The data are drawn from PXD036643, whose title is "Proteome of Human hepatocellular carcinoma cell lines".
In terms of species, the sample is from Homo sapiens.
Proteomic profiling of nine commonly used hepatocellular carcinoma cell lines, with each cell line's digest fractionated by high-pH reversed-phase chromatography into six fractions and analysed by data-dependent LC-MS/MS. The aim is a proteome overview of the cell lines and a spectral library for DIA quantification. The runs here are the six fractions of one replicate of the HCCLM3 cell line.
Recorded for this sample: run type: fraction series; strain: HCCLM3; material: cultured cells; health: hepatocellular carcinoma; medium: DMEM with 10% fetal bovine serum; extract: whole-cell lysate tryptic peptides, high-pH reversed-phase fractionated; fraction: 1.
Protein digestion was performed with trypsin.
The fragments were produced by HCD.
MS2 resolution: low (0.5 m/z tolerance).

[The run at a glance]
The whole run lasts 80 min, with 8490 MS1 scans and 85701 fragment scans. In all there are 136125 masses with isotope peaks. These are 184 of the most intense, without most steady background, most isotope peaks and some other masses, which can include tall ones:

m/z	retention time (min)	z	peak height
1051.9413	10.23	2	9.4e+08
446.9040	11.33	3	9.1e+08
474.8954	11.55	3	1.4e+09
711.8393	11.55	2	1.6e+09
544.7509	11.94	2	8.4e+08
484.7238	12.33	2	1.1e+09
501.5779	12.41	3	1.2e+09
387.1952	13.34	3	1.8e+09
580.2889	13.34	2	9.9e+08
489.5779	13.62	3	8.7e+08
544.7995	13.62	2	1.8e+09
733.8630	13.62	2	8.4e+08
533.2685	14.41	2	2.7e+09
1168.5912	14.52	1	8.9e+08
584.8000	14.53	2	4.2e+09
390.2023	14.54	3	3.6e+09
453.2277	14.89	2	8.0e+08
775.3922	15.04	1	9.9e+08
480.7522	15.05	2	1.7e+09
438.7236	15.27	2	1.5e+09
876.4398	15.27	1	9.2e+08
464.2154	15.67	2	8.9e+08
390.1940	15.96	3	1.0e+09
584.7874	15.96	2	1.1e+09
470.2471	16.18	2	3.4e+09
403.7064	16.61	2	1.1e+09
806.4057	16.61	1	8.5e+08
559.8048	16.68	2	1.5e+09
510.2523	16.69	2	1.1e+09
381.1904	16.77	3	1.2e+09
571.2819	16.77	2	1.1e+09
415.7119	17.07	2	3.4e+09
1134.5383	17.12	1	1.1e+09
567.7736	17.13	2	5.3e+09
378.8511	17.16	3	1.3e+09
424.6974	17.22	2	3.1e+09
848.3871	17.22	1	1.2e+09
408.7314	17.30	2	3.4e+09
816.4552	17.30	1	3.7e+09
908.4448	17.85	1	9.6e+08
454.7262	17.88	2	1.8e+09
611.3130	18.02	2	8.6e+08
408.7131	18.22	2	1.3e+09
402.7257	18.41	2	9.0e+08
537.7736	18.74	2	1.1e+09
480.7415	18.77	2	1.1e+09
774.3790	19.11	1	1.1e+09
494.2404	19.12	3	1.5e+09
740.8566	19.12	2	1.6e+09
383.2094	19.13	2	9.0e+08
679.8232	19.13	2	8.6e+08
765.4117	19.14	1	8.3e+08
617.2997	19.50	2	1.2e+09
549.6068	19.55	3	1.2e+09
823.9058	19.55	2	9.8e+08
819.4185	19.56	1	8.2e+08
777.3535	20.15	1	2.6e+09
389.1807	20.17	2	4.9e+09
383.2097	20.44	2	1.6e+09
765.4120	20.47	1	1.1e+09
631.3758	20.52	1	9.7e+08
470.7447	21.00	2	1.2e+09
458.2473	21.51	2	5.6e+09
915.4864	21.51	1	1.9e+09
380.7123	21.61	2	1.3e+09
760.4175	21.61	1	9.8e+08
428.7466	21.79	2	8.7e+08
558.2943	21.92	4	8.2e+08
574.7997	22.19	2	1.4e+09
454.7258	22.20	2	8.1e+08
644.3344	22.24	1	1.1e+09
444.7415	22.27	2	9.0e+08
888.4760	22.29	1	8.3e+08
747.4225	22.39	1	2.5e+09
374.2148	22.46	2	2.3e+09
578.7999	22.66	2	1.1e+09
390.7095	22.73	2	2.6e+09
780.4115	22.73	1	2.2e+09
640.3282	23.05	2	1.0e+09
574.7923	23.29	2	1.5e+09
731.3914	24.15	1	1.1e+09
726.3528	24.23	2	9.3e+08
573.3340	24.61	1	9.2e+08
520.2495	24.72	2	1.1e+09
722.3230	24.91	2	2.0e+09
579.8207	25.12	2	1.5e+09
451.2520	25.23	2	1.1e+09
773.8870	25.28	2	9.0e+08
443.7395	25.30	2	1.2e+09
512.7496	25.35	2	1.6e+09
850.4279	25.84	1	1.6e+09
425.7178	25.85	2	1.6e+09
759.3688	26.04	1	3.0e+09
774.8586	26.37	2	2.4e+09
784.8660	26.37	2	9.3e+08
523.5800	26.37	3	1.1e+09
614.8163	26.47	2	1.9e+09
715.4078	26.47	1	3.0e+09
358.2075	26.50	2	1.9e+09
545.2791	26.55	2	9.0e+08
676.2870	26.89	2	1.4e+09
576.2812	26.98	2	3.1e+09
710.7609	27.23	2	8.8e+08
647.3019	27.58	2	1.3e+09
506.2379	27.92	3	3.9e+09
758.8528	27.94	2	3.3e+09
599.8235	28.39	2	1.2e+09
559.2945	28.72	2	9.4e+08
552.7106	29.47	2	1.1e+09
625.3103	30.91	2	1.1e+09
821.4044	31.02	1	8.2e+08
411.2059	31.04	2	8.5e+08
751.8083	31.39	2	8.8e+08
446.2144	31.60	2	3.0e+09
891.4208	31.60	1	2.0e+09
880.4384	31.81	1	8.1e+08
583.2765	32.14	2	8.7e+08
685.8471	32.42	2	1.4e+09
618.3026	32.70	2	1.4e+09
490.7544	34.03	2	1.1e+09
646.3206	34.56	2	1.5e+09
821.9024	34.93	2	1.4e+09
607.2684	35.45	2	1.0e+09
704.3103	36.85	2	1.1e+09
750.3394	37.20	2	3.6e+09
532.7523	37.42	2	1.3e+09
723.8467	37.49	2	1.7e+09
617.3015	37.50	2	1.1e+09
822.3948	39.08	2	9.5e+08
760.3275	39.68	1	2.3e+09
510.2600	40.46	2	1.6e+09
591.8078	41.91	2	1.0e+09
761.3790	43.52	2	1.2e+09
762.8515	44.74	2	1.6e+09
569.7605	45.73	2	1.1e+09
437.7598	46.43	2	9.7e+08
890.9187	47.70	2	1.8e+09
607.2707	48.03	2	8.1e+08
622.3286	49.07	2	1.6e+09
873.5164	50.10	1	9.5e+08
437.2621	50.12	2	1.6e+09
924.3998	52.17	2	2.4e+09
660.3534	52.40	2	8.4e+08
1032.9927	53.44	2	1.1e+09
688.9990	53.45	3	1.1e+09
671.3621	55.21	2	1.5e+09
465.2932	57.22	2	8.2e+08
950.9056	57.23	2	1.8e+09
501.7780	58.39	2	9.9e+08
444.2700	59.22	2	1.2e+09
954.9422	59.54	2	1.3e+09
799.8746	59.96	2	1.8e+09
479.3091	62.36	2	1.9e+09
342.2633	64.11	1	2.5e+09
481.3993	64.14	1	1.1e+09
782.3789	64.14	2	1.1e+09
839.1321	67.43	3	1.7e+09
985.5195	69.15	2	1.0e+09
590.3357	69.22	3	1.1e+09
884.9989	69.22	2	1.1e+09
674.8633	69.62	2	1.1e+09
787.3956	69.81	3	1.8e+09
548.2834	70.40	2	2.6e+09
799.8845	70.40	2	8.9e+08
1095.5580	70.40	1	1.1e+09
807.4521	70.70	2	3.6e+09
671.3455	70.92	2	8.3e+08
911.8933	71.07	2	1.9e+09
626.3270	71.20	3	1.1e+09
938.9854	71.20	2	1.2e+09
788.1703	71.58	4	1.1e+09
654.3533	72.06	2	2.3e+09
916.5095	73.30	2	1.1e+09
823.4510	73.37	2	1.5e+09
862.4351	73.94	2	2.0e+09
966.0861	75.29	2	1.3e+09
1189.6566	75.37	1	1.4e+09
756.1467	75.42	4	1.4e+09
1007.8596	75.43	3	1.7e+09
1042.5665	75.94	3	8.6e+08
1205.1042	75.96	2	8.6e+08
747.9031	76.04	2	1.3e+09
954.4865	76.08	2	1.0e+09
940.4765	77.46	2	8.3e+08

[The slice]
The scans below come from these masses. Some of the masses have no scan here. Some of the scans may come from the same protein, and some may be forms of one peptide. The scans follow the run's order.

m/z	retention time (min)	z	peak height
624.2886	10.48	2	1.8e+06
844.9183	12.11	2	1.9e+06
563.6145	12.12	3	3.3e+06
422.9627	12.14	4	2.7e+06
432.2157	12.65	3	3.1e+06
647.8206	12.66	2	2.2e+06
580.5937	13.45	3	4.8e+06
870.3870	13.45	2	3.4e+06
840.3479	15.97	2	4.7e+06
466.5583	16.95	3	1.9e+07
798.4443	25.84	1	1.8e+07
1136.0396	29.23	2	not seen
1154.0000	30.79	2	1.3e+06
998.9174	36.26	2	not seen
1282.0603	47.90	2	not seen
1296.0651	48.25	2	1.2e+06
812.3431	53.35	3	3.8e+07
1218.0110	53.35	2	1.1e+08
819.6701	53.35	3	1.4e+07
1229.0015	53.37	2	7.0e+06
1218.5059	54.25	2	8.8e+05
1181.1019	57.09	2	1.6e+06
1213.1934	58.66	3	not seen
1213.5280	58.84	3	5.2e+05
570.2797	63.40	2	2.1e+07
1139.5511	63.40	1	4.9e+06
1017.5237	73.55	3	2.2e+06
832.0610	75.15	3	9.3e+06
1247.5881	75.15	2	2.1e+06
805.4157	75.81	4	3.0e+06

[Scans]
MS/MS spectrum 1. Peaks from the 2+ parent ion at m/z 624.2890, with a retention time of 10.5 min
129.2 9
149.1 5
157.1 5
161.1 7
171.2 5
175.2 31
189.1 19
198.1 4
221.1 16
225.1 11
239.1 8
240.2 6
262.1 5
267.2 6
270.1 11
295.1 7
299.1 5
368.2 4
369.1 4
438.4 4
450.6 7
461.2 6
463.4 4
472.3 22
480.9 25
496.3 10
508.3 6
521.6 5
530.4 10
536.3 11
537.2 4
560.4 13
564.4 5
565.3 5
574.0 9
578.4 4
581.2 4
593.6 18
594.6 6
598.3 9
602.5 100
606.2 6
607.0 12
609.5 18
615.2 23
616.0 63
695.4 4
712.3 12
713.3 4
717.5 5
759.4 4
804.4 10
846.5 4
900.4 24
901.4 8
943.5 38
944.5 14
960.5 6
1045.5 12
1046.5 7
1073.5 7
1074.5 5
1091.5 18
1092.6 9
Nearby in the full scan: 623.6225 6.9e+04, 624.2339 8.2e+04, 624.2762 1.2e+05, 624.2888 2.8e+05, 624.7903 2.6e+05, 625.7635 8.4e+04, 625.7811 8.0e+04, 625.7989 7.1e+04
Proposed peptide: TSVPENHAQSR with a sodium ion in place of a proton (+21.982 Da) (unlocalised)
Match confidence: probable
Ions assigned:
157.1	y1-H2O
161.1	a2
171.2	b2-H2O
175.2	y1
189.1	b2
262.1	y2
270.1	b3-H2O
461.2	y4
480.9	y8²⁺
508.3	a5
530.4	y9²⁺
536.3	b5
537.2	b5 isotope
574.0	y10²⁺
598.3	y5
615.2	precursor-H2O²⁺
695.4	y6-NH3
712.3	y6
713.3	y6 isotope
759.4	a7
846.5	y7-NH3
943.5	y8-NH3
944.5	y8-NH3 isotope
960.5	y8
1045.5	a10
1073.5	b10
1074.5	b10 isotope

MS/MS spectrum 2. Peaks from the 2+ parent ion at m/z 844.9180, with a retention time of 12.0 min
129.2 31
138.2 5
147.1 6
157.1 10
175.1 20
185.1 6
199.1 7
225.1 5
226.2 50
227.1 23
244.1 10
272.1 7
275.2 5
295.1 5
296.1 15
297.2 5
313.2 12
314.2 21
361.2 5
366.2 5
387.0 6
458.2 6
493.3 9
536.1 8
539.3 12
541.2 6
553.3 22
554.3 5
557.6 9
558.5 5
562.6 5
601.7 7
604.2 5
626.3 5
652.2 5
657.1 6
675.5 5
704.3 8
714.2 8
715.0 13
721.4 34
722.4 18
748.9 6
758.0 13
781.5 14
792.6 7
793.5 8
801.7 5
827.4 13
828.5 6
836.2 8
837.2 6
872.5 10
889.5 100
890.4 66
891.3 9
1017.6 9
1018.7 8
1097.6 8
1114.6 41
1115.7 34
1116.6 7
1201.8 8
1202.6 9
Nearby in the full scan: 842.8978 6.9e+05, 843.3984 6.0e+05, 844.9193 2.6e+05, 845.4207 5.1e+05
Proposed peptide: SSSPESPKPAPAPGSHR
Match confidence: secure
Ions assigned:
147.1	a2
157.1	b2-H2O or y1-H2O
175.1	b2 or y1
244.1	b3-H2O
295.1	y2-NH3
553.3	y5
554.3	y5 isotope
704.3	y7-NH3
721.4	y7
722.4	y7 isotope
758.0	y15²⁺ or b16²⁺
836.2	precursor-H2O²⁺
872.5	y9-NH3
889.5	y9
890.4	y9 isotope
1017.6	y10
1097.6	y11-NH3
1114.6	y11
1115.7	y11 isotope
1201.8	y12

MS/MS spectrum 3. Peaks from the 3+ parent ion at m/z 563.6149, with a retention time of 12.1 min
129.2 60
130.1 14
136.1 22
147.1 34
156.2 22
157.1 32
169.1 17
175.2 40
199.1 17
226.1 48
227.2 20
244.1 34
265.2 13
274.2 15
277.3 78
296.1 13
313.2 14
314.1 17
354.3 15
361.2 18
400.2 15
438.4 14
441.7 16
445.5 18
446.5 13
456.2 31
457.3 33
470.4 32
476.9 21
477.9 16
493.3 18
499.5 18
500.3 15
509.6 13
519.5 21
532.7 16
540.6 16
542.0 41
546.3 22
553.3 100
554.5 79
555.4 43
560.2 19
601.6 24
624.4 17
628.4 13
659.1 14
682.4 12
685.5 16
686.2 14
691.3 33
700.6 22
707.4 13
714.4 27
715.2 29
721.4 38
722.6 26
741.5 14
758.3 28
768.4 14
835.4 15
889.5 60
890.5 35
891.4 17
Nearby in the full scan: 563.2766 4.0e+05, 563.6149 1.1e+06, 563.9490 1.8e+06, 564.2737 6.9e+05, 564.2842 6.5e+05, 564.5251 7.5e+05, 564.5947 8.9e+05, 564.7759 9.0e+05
The same neutral mass as scan 2, in a different charge state and at about the same time. Recurring here: that scan's y5, y7 and y9.
Proposed peptide: SSSPESPKPAPAPGSHR
Match confidence: secure
Ions assigned:
147.1	a2
157.1	y1-H2O or b2-H2O
175.2	y1
244.1	b3-H2O
277.3	y5²⁺
361.2	y7²⁺
445.5	y9²⁺
456.2	y4
509.6	y10²⁺
553.3	y5
601.6	y12²⁺
624.4	y6
714.4	y14²⁺
721.4	y7
758.3	y15²⁺ or b16²⁺
889.5	y9
890.5	y9 isotope

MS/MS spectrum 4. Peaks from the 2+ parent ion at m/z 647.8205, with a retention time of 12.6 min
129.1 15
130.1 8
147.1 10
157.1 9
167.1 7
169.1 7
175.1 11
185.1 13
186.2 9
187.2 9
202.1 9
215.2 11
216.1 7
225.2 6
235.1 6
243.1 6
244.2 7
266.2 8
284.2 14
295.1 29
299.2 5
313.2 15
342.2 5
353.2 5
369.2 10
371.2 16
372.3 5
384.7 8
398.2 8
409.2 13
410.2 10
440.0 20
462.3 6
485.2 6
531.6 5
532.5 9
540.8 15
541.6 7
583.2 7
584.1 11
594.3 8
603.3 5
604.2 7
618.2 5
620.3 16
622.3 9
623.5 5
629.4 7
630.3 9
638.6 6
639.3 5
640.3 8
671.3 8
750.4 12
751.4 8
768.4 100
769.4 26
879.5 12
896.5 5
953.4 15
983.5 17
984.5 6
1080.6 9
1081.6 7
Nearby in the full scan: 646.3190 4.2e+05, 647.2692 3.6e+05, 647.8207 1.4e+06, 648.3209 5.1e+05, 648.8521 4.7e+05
Proposed peptide: VDPSQPSNVSHK
Match confidence: secure
Ions assigned:
129.1	y1-H2O
147.1	y1
215.2	b2
266.2	y2-H2O
284.2	y2 or a3
295.1	b3-NH3
353.2	y3-H2O
371.2	y3 or a4
384.7	y7²⁺
540.8	y10²⁺
671.3	y6
750.4	y7-H2O
768.4	y7
769.4	y7 isotope
879.5	y8-NH3
983.5	y9
984.5	y9 isotope
1080.6	y10
1081.6	y10 isotope

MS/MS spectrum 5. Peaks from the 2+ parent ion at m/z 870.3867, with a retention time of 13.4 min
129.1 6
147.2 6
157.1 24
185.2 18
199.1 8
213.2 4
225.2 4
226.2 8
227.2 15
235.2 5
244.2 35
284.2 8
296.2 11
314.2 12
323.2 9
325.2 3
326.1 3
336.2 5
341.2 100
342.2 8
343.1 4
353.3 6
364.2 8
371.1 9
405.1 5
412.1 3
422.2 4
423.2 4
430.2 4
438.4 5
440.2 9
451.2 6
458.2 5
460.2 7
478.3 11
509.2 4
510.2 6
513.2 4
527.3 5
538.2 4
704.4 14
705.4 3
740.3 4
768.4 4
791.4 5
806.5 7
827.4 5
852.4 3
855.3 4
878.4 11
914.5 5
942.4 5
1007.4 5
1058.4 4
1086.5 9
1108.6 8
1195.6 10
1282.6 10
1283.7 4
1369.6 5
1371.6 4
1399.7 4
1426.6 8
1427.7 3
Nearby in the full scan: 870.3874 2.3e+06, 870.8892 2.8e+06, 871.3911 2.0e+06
Proposed peptide: SPEGSSSTESSPEHPPK
Match confidence: secure
Ions assigned:
129.1	y1-H2O
147.2	y1
157.1	a2
185.2	b2
226.2	y2-H2O
227.2	y2-NH3
244.2	y2
296.2	b3-H2O
314.2	b3
323.2	y3-H2O
341.2	y3
353.3	b4-H2O
371.1	b4
430.2	a5
440.2	b5-H2O
458.2	b5
460.2	y4-H2O
478.3	y4
527.3	b6-H2O
704.4	y6
705.4	y6 isotope
791.4	y7
878.4	y8
1007.4	y9
1108.6	y10
1195.6	y11
1282.6	y12
1283.7	y12 isotope
1369.6	y13
1371.6	a14
1399.7	b14
1426.6	y14
1427.7	y14 isotope

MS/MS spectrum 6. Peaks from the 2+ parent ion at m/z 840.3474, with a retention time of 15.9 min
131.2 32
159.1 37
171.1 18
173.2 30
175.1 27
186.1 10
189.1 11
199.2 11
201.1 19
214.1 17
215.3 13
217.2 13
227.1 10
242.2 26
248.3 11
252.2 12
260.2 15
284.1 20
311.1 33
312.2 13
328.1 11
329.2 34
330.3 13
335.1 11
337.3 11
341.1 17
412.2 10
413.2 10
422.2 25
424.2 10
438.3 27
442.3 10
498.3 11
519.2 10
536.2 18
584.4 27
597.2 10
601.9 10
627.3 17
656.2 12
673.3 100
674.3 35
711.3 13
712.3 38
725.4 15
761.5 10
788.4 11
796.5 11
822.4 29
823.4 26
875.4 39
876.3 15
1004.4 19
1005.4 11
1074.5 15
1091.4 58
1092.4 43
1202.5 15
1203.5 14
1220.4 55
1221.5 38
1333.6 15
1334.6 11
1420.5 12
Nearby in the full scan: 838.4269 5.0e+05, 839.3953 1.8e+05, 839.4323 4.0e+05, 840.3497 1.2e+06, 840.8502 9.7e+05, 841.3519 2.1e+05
Proposed peptide: SATSLESESDHNSC[Carbamidomethyl]R
Match confidence: secure
Ions assigned:
131.2	a2
159.1	b2
175.1	y1
242.2	b3-H2O
260.2	b3
329.2	b4-H2O
335.1	y2
422.2	y3
438.3	y7²⁺
442.3	b5-H2O
519.2	y4-NH3
536.2	y4
656.2	y5-NH3
673.3	y5
674.3	y5 isotope
761.5	y13²⁺
788.4	y6
875.4	y7
876.3	y7 isotope
1004.4	y8
1005.4	y8 isotope
1091.4	y9
1092.4	y9 isotope
1202.5	y10-H2O
1203.5	y10-H2O isotope
1220.4	y10
1221.5	y10 isotope
1333.6	y11
1334.6	y11 isotope
1420.5	y12

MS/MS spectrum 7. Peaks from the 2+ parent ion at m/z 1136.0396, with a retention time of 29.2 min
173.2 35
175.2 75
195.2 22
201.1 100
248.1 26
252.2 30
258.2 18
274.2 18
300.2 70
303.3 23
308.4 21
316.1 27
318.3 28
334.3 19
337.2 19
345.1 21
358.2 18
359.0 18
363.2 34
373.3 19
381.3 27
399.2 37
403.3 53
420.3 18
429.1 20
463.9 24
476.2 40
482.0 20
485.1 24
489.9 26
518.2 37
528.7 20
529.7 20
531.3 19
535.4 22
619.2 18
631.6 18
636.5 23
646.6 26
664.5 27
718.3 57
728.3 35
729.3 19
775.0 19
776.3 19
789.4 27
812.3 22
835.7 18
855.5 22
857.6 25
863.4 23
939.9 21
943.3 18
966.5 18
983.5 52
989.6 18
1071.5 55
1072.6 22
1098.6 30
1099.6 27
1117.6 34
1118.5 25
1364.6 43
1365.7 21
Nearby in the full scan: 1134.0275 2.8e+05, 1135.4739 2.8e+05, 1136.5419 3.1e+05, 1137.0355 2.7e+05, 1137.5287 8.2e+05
Proposed peptide: SLVVQHNEHEDQHSLDLDR
Match confidence: secure
Ions assigned:
173.2	a2
175.2	y1
201.1	b2
300.2	b3
381.3	b4-H2O
399.2	b4
403.3	y3
518.2	y4
631.6	y5
636.5	a6
664.5	b6
718.3	y6
855.5	y7
966.5	y8-NH3
983.5	y8
1098.6	y9
1364.6	y11
1365.7	y11 isotope

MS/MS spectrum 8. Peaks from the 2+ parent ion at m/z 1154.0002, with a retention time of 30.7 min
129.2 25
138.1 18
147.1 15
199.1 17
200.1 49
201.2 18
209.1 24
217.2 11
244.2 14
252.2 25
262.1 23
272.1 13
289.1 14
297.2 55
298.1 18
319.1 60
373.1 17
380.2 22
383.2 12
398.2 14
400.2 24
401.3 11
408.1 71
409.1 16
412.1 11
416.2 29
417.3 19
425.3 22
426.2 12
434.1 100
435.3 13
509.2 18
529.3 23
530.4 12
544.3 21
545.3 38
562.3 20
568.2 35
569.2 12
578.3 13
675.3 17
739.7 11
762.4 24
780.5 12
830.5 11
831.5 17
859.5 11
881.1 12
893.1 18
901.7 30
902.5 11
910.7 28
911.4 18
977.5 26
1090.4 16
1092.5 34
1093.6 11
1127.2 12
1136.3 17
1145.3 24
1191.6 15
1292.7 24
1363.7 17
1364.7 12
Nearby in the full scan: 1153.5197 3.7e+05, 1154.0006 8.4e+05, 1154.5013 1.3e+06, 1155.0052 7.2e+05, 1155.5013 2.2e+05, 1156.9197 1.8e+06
Proposed peptide: EPAQC[Carbamidomethyl]TEQATVDTNSLQN[Deamidated]GDK
Match confidence: secure
Ions assigned:
129.2	y1-H2O
147.1	y1
199.1	a2
209.1	b2-H2O
244.2	y2-H2O
262.1	y2
298.1	b3
319.1	y3
398.2	a4
408.1	b4-H2O
416.2	y4-H2O
426.2	b4
434.1	y4
435.3	y4 isotope
545.3	y5-NH3
562.3	y5
568.2	b5-H2O
675.3	y6
762.4	y7
977.5	y9
1092.5	y10
1093.6	y10 isotope
1191.6	y11
1292.7	y12
1363.7	y13
1364.7	y13 isotope

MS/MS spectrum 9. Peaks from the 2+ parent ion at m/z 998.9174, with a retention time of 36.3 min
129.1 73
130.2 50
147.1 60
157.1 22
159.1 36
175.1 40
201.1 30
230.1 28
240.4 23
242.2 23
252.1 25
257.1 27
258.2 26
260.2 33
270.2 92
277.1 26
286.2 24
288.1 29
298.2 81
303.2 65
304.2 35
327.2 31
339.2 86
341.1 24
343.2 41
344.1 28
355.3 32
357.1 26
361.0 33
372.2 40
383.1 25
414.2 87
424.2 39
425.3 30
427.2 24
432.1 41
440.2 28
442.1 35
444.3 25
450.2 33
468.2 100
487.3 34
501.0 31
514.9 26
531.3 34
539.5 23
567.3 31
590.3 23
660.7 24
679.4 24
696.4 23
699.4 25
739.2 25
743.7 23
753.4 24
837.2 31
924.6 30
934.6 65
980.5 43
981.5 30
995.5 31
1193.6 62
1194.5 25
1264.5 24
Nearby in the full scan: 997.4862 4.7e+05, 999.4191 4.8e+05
Proposed peptide: EWGC[Carbamidomethyl]AEAPTASGSSEAMQK
Match confidence: probable
Ions assigned:
129.1	y1-H2O
147.1	y1
159.1	imm. W
257.1	y2-H2O
288.1	a2
298.2	b2-H2O
837.2	y8
924.6	y9
934.6	y18²⁺
995.5	y10
1193.6	y12
1194.5	y12 isotope
1264.5	y13

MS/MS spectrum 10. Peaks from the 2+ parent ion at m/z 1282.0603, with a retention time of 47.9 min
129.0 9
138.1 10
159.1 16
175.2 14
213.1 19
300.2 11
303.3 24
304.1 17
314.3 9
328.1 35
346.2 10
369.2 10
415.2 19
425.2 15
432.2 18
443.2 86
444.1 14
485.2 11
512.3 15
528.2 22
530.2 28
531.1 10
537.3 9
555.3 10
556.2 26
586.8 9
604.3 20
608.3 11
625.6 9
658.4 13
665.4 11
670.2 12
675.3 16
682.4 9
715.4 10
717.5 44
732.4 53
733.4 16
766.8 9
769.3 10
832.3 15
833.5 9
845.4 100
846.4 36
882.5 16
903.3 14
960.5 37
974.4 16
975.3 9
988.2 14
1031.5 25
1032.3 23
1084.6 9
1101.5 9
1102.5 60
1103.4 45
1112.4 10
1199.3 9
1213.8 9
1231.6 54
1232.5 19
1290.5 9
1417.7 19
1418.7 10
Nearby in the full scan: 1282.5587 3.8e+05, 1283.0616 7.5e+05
Proposed peptide: SASPDDDLGSSNWEAADLGNEERK
Match confidence: secure
Ions assigned:
129.0	y1-H2O
303.3	y2
432.2	y3
658.4	y5-NH3
670.2	b7-H2O
675.3	y5
715.4	y6-NH3
732.4	y6
733.4	y6 isotope
845.4	y7
846.4	y7 isotope
960.5	y8
1031.5	y9
1084.6	y10-H2O
1102.5	y10
1103.4	y10 isotope
1231.6	y11
1232.5	y11 isotope
1417.7	y12
1418.7	y12 isotope

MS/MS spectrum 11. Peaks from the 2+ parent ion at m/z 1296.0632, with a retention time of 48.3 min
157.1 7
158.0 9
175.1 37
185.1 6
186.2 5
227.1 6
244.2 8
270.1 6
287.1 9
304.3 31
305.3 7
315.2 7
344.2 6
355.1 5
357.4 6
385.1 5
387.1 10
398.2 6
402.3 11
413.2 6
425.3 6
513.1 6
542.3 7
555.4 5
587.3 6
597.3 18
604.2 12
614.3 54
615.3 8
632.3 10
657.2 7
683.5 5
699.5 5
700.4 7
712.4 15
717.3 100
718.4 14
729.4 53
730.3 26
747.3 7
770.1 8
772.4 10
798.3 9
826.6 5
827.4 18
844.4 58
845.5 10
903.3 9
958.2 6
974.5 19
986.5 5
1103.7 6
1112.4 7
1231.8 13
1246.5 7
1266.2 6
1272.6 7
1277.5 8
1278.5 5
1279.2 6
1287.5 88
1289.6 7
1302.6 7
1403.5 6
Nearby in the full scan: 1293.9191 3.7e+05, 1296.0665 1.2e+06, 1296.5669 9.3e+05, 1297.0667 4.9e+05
Proposed peptide: RSASPDDDLGSSNWEAADLGNEER
Match confidence: secure
Ions assigned:
157.1	y1-H2O
158.0	y1-NH3
175.1	y1
227.1	b2-NH3
244.2	b2
287.1	a3 or y2-NH3
304.3	y2
315.2	b3
385.1	b4-NH3
402.3	b4
587.3	y5-NH3
597.3	b6-NH3
604.2	y5
614.3	b6
615.3	b6 isotope
699.5	y6-H2O
700.4	y6-NH3
712.4	b7-NH3
717.3	y6
718.4	y6 isotope
729.4	b7
730.3	b7 isotope
827.4	b8-NH3
844.4	b8
845.5	b8 isotope
903.3	y8
974.5	y9
986.5	a10
1103.7	y10
1272.6	y11-NH3
1287.5	precursor-H2O²⁺
1289.6	y11
1302.6	b13
1403.5	y12

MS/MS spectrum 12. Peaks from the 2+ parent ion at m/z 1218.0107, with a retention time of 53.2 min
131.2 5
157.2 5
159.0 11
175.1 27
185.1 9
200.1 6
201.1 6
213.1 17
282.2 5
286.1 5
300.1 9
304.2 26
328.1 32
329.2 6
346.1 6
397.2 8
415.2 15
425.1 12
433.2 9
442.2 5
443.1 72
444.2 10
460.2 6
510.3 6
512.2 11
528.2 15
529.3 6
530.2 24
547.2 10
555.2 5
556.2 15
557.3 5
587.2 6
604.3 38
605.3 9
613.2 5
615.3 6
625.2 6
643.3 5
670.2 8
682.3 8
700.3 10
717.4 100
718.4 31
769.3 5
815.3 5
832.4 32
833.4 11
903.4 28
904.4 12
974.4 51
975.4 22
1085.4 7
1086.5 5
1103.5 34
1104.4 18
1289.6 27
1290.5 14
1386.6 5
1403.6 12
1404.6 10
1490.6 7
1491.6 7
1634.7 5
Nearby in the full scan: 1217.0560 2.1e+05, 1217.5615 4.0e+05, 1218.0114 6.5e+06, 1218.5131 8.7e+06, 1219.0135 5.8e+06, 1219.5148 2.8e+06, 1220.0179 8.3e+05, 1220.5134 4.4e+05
Against scan 10, the neutral mass is about 128.10 Da lighter. Shifted by that mass: scan 10's y2 to 175.1 (y1 here), y3 to 304.2 (y2 here), y5 to 547.2 (y4 here), y6 to 604.3 (y5 here), y7 to 717.4 (y6 here).
Proposed peptide: SASPDDDLGSSNWEAADLGNEER
Match confidence: secure
Ions assigned:
131.2	a2
157.2	y1-H2O
175.1	y1
286.1	y2-H2O
304.2	y2
415.2	y3-H2O
433.2	y3
530.2	y4-NH3
547.2	y4
555.2	b6-H2O
556.2	b6-NH3
557.3	b6-NH3 isotope
587.2	y5-NH3
604.3	y5
605.3	y5 isotope
670.2	b7-H2O
700.3	y6-NH3
717.4	y6
718.4	y6 isotope
815.3	y7-NH3
832.4	y7
833.4	y7 isotope
903.4	y8
904.4	y8 isotope
974.4	y9
975.4	y9 isotope
1085.4	y10-H2O
1103.5	y10
1104.4	y10 isotope
1289.6	y11
1290.5	y11 isotope
1386.6	y12-NH3
1403.6	y12
1404.6	y12 isotope
1490.6	y13
1491.6	y13 isotope
1634.7	y15

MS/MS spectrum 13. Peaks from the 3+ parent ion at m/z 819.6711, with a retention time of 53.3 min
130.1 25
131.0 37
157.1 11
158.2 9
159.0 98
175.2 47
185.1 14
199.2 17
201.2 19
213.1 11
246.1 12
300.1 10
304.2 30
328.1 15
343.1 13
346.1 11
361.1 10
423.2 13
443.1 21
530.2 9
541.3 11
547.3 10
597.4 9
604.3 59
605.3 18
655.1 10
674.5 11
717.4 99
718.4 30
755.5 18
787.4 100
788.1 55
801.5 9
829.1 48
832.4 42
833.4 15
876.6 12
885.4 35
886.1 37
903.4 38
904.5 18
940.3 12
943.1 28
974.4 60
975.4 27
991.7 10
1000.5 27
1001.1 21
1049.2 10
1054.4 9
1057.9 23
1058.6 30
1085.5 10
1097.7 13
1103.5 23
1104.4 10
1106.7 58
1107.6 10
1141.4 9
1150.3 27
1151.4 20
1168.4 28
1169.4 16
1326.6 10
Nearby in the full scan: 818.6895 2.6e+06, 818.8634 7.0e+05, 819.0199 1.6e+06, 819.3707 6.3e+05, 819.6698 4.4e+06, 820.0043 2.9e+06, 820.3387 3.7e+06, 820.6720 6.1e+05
Proposed peptide: no peptide assigned

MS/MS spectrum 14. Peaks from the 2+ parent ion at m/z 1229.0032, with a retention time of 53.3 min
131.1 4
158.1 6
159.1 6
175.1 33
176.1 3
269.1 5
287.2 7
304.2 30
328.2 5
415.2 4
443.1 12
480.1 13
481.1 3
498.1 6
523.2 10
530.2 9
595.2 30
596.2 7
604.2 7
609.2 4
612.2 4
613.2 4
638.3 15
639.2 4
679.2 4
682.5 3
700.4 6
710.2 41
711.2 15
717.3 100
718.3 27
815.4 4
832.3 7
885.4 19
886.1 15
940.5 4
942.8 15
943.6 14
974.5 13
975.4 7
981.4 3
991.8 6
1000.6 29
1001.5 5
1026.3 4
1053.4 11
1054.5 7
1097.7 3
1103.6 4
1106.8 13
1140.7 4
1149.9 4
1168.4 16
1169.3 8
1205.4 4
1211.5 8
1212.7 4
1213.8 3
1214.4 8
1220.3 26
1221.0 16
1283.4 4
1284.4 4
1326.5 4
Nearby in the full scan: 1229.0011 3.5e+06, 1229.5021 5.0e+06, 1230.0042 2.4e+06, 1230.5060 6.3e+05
Relative to scan 12, the neutral mass is about 21.99 Da heavier. The peaks in common include that scan's y1, y2, y5, y6, y7, y9 and y10.
Proposed peptide: SASPDDDLGSSNWEAADLGNEER with a sodium ion in place of a proton (+21.982 Da) (unlocalised)
Match confidence: probable
Ions assigned:
131.1	a2
158.1	y1-NH3
175.1	y1
287.2	y2-NH3
304.2	y2
415.2	y3-H2O
480.1	b5
481.1	b5 isotope
530.2	y4-NH3
595.2	b6
596.2	b6 isotope
604.2	y5
700.4	y6-NH3
710.2	b7
711.2	b7 isotope
717.3	y6
718.3	y6 isotope
815.4	y7-NH3
832.3	y7
885.4	y8-H2O
974.5	y9
975.4	y9 isotope
1103.6	y10
1106.8	y20²⁺
1149.9	y21²⁺
1168.4	b12
1169.3	b12 isotope
1220.3	precursor-H2O²⁺
1221.0	precursor-NH3²⁺
1326.5	a13

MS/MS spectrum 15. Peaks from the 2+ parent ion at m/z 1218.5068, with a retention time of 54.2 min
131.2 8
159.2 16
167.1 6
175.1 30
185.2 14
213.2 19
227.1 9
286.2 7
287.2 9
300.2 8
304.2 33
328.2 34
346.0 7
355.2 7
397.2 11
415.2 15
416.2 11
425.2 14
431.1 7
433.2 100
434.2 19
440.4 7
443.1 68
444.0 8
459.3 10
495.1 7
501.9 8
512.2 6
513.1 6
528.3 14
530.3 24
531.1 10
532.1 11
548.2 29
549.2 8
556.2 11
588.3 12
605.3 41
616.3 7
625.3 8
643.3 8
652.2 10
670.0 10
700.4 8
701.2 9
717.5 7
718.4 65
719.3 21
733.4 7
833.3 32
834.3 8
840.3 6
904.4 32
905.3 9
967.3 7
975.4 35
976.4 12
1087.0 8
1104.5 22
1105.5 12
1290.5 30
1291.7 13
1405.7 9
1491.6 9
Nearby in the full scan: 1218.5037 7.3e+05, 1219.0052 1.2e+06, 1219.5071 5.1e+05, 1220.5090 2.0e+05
Relative to scan 12, the neutral mass is about 0.99 Da heavier. Recurring here: scan 12's y1, y2 and y3.
Proposed peptide: SASPDDDLGSSNWEAADLGN[Deamidated]EER
Match confidence: secure
Ions assigned:
131.2	a2
175.1	y1
286.2	y2-H2O
287.2	y2-NH3
304.2	y2
415.2	y3-H2O
433.2	y3
434.2	y3 isotope
530.3	y4-H2O
531.1	y4-H2O isotope
548.2	y4
549.2	y4 isotope
556.2	b6-NH3
588.3	y5-NH3
605.3	y5
700.4	y6-H2O
701.2	y6-NH3
718.4	y6
719.3	y6 isotope
833.3	y7
834.3	y7 isotope
840.3	b9-H2O
904.4	y8
905.3	y8 isotope
975.4	y9
976.4	y9 isotope
1087.0	y20-H2O²⁺
1104.5	y10
1105.5	y10 isotope
1290.5	y11
1291.7	y11 isotope
1491.6	y13

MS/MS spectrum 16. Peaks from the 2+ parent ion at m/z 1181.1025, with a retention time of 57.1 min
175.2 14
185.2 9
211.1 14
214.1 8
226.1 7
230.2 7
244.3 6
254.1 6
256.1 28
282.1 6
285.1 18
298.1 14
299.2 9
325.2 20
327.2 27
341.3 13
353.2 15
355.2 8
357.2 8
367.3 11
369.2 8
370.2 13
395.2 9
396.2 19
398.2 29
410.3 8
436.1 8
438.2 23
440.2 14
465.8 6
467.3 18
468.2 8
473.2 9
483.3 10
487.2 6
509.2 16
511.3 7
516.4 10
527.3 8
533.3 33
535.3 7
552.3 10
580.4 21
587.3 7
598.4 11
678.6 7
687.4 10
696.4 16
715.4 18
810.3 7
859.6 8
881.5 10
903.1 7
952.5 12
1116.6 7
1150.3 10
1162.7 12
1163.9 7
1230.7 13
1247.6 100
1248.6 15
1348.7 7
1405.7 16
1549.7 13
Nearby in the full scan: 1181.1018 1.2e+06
Proposed peptide: AALAALSLTGSGTPPTAANYPSSSR
Match confidence: secure
Ions assigned:
175.2	y1
256.1	b3
327.2	b4
370.2	a5
398.2	b5
436.1	y4
483.3	a6
511.3	b6
533.3	y5
580.4	b7-H2O
598.4	b7
696.4	y6
810.3	y7
881.5	y8
952.5	y9
1230.7	y12-NH3
1247.6	y12
1248.6	y12 isotope
1348.7	y13
1405.7	y14
1549.7	y16

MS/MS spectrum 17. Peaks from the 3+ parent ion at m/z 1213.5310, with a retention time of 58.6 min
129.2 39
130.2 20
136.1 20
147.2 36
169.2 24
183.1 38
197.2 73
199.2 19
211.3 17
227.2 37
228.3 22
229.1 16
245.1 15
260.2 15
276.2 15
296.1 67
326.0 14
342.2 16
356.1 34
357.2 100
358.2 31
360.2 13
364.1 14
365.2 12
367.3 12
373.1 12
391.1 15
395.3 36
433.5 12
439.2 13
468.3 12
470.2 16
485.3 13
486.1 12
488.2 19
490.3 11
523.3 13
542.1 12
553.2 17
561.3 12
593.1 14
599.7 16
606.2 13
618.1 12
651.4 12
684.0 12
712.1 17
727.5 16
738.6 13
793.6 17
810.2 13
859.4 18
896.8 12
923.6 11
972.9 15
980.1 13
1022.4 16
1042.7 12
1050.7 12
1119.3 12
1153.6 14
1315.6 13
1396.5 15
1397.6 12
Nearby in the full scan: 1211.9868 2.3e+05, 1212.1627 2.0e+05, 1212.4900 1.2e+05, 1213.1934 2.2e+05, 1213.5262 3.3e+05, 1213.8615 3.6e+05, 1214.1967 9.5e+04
Proposed peptide: VPVVKEDDEPEEEDEEEMGHAETYAEYMPIK selected as M+1
Match confidence: probable
Ions assigned:
129.2	y1-H2O
136.1	imm. Y
147.2	y1
169.2	a2
197.2	b2
260.2	y2
296.1	b3
357.2	y3
358.2	y3 isotope
395.3	b4
470.2	y4-H2O
488.2	y4
523.3	b5
651.4	y5
684.0	b12²⁺
1315.6	y11

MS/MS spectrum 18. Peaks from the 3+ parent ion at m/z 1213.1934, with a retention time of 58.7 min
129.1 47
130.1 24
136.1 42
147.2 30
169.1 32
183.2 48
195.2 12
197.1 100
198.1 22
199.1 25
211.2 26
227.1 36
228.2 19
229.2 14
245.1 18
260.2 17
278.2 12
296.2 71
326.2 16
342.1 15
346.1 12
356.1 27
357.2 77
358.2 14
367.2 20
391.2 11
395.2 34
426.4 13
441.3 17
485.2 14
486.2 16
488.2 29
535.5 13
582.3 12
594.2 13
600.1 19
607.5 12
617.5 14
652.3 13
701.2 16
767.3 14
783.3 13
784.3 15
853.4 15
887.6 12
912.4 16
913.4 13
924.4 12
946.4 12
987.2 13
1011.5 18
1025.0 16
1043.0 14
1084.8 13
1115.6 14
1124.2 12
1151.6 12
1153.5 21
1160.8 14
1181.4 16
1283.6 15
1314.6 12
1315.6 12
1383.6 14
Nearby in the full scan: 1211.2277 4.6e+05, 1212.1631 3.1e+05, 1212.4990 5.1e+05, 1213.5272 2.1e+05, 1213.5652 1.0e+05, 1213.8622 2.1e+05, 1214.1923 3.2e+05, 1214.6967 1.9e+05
Proposed peptide: VPVVKEDDEPEEEDEEEMGHAETYAEYMPIK
Match confidence: secure
Ions assigned:
129.1	y1-H2O
136.1	imm. Y
147.2	y1
169.1	a2
197.1	b2
260.2	y2
278.2	b3-H2O
296.2	b3
326.2	y5²⁺
357.2	y3
358.2	y3 isotope
367.2	a4
395.2	b4
426.4	y7²⁺
488.2	y4
652.3	b6
1011.5	b9
1115.6	y9
1315.6	y11

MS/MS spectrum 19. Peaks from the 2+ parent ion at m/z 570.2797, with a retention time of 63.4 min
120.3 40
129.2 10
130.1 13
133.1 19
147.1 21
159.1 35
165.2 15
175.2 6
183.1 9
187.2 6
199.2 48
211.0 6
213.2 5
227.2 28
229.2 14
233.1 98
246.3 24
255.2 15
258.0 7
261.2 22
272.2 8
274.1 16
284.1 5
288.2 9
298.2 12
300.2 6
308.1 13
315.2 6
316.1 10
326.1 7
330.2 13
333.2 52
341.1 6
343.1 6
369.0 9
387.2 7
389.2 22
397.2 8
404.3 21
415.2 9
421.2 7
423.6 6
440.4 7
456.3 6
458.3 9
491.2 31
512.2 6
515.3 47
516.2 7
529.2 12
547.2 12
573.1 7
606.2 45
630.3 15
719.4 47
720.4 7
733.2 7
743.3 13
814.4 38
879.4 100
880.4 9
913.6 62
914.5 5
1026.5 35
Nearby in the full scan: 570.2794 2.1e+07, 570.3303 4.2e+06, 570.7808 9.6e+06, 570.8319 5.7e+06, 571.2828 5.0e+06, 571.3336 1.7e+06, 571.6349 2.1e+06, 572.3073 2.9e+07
Proposed peptide: LFC[Carbamidomethyl]LDSAWK
Match confidence: secure
Ions assigned:
120.3	imm. F
129.2	y1-H2O
130.1	y1-NH3
147.1	y1
159.1	imm. W
233.1	a2
246.3	y4²⁺
261.2	b2
315.2	y2-H2O
316.1	y2-NH3
333.2	y2
387.2	y3-NH3
404.3	y3
421.2	b3
440.4	y7²⁺
491.2	y4
606.2	y5
719.4	y6
720.4	y6 isotope
879.4	y7
880.4	y7 isotope
1026.5	y8

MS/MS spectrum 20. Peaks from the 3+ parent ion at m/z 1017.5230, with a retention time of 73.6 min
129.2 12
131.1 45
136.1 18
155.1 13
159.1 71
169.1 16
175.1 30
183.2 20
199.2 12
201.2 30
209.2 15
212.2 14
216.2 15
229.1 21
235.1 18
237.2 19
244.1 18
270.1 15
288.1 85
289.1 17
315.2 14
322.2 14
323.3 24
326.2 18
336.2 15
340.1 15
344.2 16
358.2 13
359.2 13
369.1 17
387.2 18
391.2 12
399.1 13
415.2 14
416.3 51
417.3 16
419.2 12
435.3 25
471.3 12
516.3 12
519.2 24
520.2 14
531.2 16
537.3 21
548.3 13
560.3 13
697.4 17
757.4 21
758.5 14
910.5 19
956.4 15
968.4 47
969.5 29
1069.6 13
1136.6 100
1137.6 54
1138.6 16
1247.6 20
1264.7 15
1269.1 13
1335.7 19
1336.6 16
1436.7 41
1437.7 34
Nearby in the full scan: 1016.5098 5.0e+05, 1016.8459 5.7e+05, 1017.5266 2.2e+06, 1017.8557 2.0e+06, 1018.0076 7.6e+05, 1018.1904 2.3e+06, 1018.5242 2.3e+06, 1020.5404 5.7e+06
Proposed peptide: SAEVEMTAYVILAHVTAQPAPNPEDLKR
Match confidence: secure
Ions assigned:
131.1	a2
136.1	imm. Y
159.1	b2
175.1	y1
270.1	b3-H2O
288.1	b3
359.2	a4
369.1	b4-H2O
387.2	b4
416.3	y3
417.3	y3 isotope
516.3	b5
531.2	y4
757.4	y6
968.4	y8
969.5	y8 isotope
1136.6	y10
1137.6	y10 isotope
1247.6	y11-NH3
1264.7	y11
1335.7	y12
1336.6	y12 isotope
1436.7	y13
1437.7	y13 isotope

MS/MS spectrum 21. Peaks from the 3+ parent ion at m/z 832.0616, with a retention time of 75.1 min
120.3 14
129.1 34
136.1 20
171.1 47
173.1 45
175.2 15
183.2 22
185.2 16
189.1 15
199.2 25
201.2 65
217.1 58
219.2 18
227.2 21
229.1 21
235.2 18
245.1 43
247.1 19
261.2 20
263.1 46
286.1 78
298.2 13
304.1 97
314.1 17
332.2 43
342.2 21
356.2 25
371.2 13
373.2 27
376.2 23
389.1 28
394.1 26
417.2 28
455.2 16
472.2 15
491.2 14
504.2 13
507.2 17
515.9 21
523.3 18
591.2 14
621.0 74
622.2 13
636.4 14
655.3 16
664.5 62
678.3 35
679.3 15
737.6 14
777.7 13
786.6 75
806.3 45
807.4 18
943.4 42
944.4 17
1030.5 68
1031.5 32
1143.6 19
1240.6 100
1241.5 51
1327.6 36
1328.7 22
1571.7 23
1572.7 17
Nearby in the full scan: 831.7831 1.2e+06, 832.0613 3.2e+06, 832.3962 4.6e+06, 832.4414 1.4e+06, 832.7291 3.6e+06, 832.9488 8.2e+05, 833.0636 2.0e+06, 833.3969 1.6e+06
Proposed peptide: STDIFDMIPFSPISHQSSMPTR
Match confidence: secure
Ions assigned:
171.1	b2-H2O
175.2	y1
189.1	b2
286.1	b3-H2O
304.1	b3
356.2	y3-NH3
373.2	y3
417.2	b4
472.2	y8²⁺
504.2	y4
515.9	y9²⁺
591.2	y5
621.0	y11²⁺
655.3	y12-H2O²⁺
664.5	y12²⁺
678.3	y6
786.6	y14²⁺
806.3	y7
807.4	y7 isotope
943.4	y8
944.4	y8 isotope
1030.5	y9
1031.5	y9 isotope
1143.6	y10
1240.6	y11
1241.5	y11 isotope
1327.6	y12
1328.7	y12 isotope
1571.7	y14
1572.7	y14 isotope

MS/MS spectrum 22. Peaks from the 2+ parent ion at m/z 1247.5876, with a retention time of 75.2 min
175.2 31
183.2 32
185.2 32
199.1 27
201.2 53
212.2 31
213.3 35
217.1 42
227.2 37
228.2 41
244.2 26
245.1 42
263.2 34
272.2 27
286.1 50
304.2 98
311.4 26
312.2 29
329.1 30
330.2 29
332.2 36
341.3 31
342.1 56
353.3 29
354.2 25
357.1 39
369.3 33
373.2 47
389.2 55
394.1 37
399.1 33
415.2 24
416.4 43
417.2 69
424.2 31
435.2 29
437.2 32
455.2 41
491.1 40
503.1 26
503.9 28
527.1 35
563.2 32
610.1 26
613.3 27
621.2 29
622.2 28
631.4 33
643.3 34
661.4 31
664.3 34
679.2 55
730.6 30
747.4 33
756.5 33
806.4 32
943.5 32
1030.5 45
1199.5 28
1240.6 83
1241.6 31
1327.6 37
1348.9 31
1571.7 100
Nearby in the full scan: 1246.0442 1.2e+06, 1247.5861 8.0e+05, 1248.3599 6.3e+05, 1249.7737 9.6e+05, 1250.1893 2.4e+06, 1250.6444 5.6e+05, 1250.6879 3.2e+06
Same neutral mass as scan 21, in a different charge state and at about the same time. Shared peaks include that scan's y7, y8, y9, y11, y11²⁺, y12, y12²⁺ and y14.
Proposed peptide: STDIFDMIPFSPISHQSSMPTR
Match confidence: secure
Ions assigned:
175.2	y1
286.1	b3-H2O
304.2	b3
373.2	y3
389.2	a4
399.1	b4-H2O
417.2	b4
621.2	y11²⁺
664.3	y12²⁺
679.2	b6
806.4	y7
943.5	y8
1030.5	y9
1240.6	y11
1241.6	y11 isotope
1327.6	y12
1571.7	y14

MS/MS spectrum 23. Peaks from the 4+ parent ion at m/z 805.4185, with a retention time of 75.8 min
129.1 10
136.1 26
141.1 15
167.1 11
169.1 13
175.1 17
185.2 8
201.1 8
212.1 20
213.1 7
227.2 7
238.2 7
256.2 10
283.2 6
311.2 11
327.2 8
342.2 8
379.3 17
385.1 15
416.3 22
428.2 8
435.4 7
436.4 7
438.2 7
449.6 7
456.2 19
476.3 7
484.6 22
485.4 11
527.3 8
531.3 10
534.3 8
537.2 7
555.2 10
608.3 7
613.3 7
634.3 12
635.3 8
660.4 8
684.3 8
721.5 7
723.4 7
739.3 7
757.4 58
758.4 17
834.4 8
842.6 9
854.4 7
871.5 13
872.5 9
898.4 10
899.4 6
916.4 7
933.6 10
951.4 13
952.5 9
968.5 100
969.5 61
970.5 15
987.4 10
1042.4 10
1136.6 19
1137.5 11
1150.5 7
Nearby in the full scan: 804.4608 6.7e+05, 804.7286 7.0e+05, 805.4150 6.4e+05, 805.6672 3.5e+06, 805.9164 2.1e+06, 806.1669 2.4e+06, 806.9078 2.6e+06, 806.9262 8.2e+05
Relative to scan 20, this peptide measures about 168.10 Da heavier. Shared peaks include that scan's y1, y3, y4, y6, y8 and y10. Moved by the same mass: scan 20's b2 to 327.2 (b4 here), b3 to 456.2 (b5 here), b4 to 555.2 (b6 here), b5 to 684.3 (b7 here).
Proposed peptide: APSAEVEMTAYVILAHVTAQPAPNPEDLKR
Match confidence: secure
Ions assigned:
136.1	imm. Y
141.1	a2
169.1	b2
175.1	y1
238.2	b3-H2O
256.2	b3
327.2	b4
379.3	y6²⁺
416.3	y3
428.2	a5
436.4	y7²⁺
438.2	b5-H2O
456.2	b5
527.3	a6
531.3	y4
537.2	b6-H2O
555.2	b6
660.4	y5
684.3	b7
757.4	y6
758.4	y6 isotope
842.6	b16²⁺
854.4	y7-NH3
871.5	y7
898.4	b9-H2O
899.4	b9-H2O isotope
916.4	b9
933.6	b18-H2O²⁺
951.4	y8-NH3
952.5	y8-NH3 isotope
968.5	y8
969.5	y8 isotope
987.4	b10
1042.4	b20²⁺
1136.6	y10
1137.5	y10 isotope
1150.5	b11

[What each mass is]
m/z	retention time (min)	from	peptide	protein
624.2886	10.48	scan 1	TSVPENHAQSR and a sodium ion in place of a proton (+21.982 Da), position not fixed by the fragments	SRRM2
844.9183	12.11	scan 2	SSSPESPKPAPAPGSHR	SRRM2
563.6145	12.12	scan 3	SSSPESPKPAPAPGSHR	SRRM2
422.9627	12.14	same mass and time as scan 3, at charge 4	SSSPESPKPAPAPGSHR	SRRM2
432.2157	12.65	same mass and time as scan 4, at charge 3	VDPSQPSNVSHK	ARHGEF28
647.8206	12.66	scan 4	VDPSQPSNVSHK	ARHGEF28
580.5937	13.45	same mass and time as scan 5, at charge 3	SPEGSSSTESSPEHPPK	SRRM2
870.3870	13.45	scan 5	SPEGSSSTESSPEHPPK	SRRM2
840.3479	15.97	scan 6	SATSLESESDHNSC[Carbamidomethyl]R	ARHGEF28
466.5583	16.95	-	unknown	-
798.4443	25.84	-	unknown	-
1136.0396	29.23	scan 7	SLVVQHNEHEDQHSLDLDR	ARHGEF28
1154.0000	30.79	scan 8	EPAQC[Carbamidomethyl]TEQATVDTNSLQN[Deamidated]GDK	BCAS1
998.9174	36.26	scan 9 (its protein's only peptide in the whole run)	EWGC[Carbamidomethyl]AEAPTASGSSEAMQK	ALPK3 (rests on one peptide)
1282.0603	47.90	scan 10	SASPDDDLGSSNWEAADLGNEERK	SMAP
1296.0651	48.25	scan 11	RSASPDDDLGSSNWEAADLGNEER	SMAP
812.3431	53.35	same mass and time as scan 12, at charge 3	SASPDDDLGSSNWEAADLGNEER	SMAP
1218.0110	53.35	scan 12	SASPDDDLGSSNWEAADLGNEER	SMAP
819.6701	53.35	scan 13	unknown	-
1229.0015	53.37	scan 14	SASPDDDLGSSNWEAADLGNEER plus a sodium ion in place of a proton (+21.982 Da), site not determined	SMAP
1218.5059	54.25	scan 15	SASPDDDLGSSNWEAADLGN[Deamidated]EER	SMAP
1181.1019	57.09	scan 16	AALAALSLTGSGTPPTAANYPSSSR	SRRM2
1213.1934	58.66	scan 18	VPVVKEDDEPEEEDEEEMGHAETYAEYMPIK	SBNO1
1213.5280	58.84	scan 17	VPVVKEDDEPEEEDEEEMGHAETYAEYMPIK selected as M+1	SBNO1
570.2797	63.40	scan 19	LFC[Carbamidomethyl]LDSAWK	A2M of Bos taurus, a contaminant
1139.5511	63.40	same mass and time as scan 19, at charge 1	LFC[Carbamidomethyl]LDSAWK	A2M of Bos taurus, a contaminant
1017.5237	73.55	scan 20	SAEVEMTAYVILAHVTAQPAPNPEDLKR	A2M of Bos taurus, a contaminant
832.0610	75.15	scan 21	STDIFDMIPFSPISHQSSMPTR	GULP1
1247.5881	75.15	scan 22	STDIFDMIPFSPISHQSSMPTR	GULP1
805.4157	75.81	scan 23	APSAEVEMTAYVILAHVTAQPAPNPEDLKR	A2M of Bos taurus, a contaminant

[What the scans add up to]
- Scans 1, 2, 3, 5 and 16: 4 peptides of Serine/arginine repetitive matrix protein 2 (SRRM2, Q9UQ35). These scans cover residues 435-451, 1648-1664, 2170-2180 and 2304-2328 of its 2752 residues.
- Scans 4, 6 and 7: 3 peptides of Rho guanine nucleotide exchange factor 28 (ARHGEF28, Q8N1W1). These scans cover residues 325-343, 770-784 and 1614-1625 of its 1705 residues.
- Scans 10, 11, 12, 14 and 15: 3 peptides of Small acidic protein (SMAP, O00193). These scans cover residues 14-38 of its 183 residues.
- Scans 19, 20 and 23: 3 peptides of Alpha-2-macroglobulin (A2M, Q7SIH1, Bos taurus), a common contaminant. These scans cover residues 1162-1170 and 1238-1267 of its 1510 residues.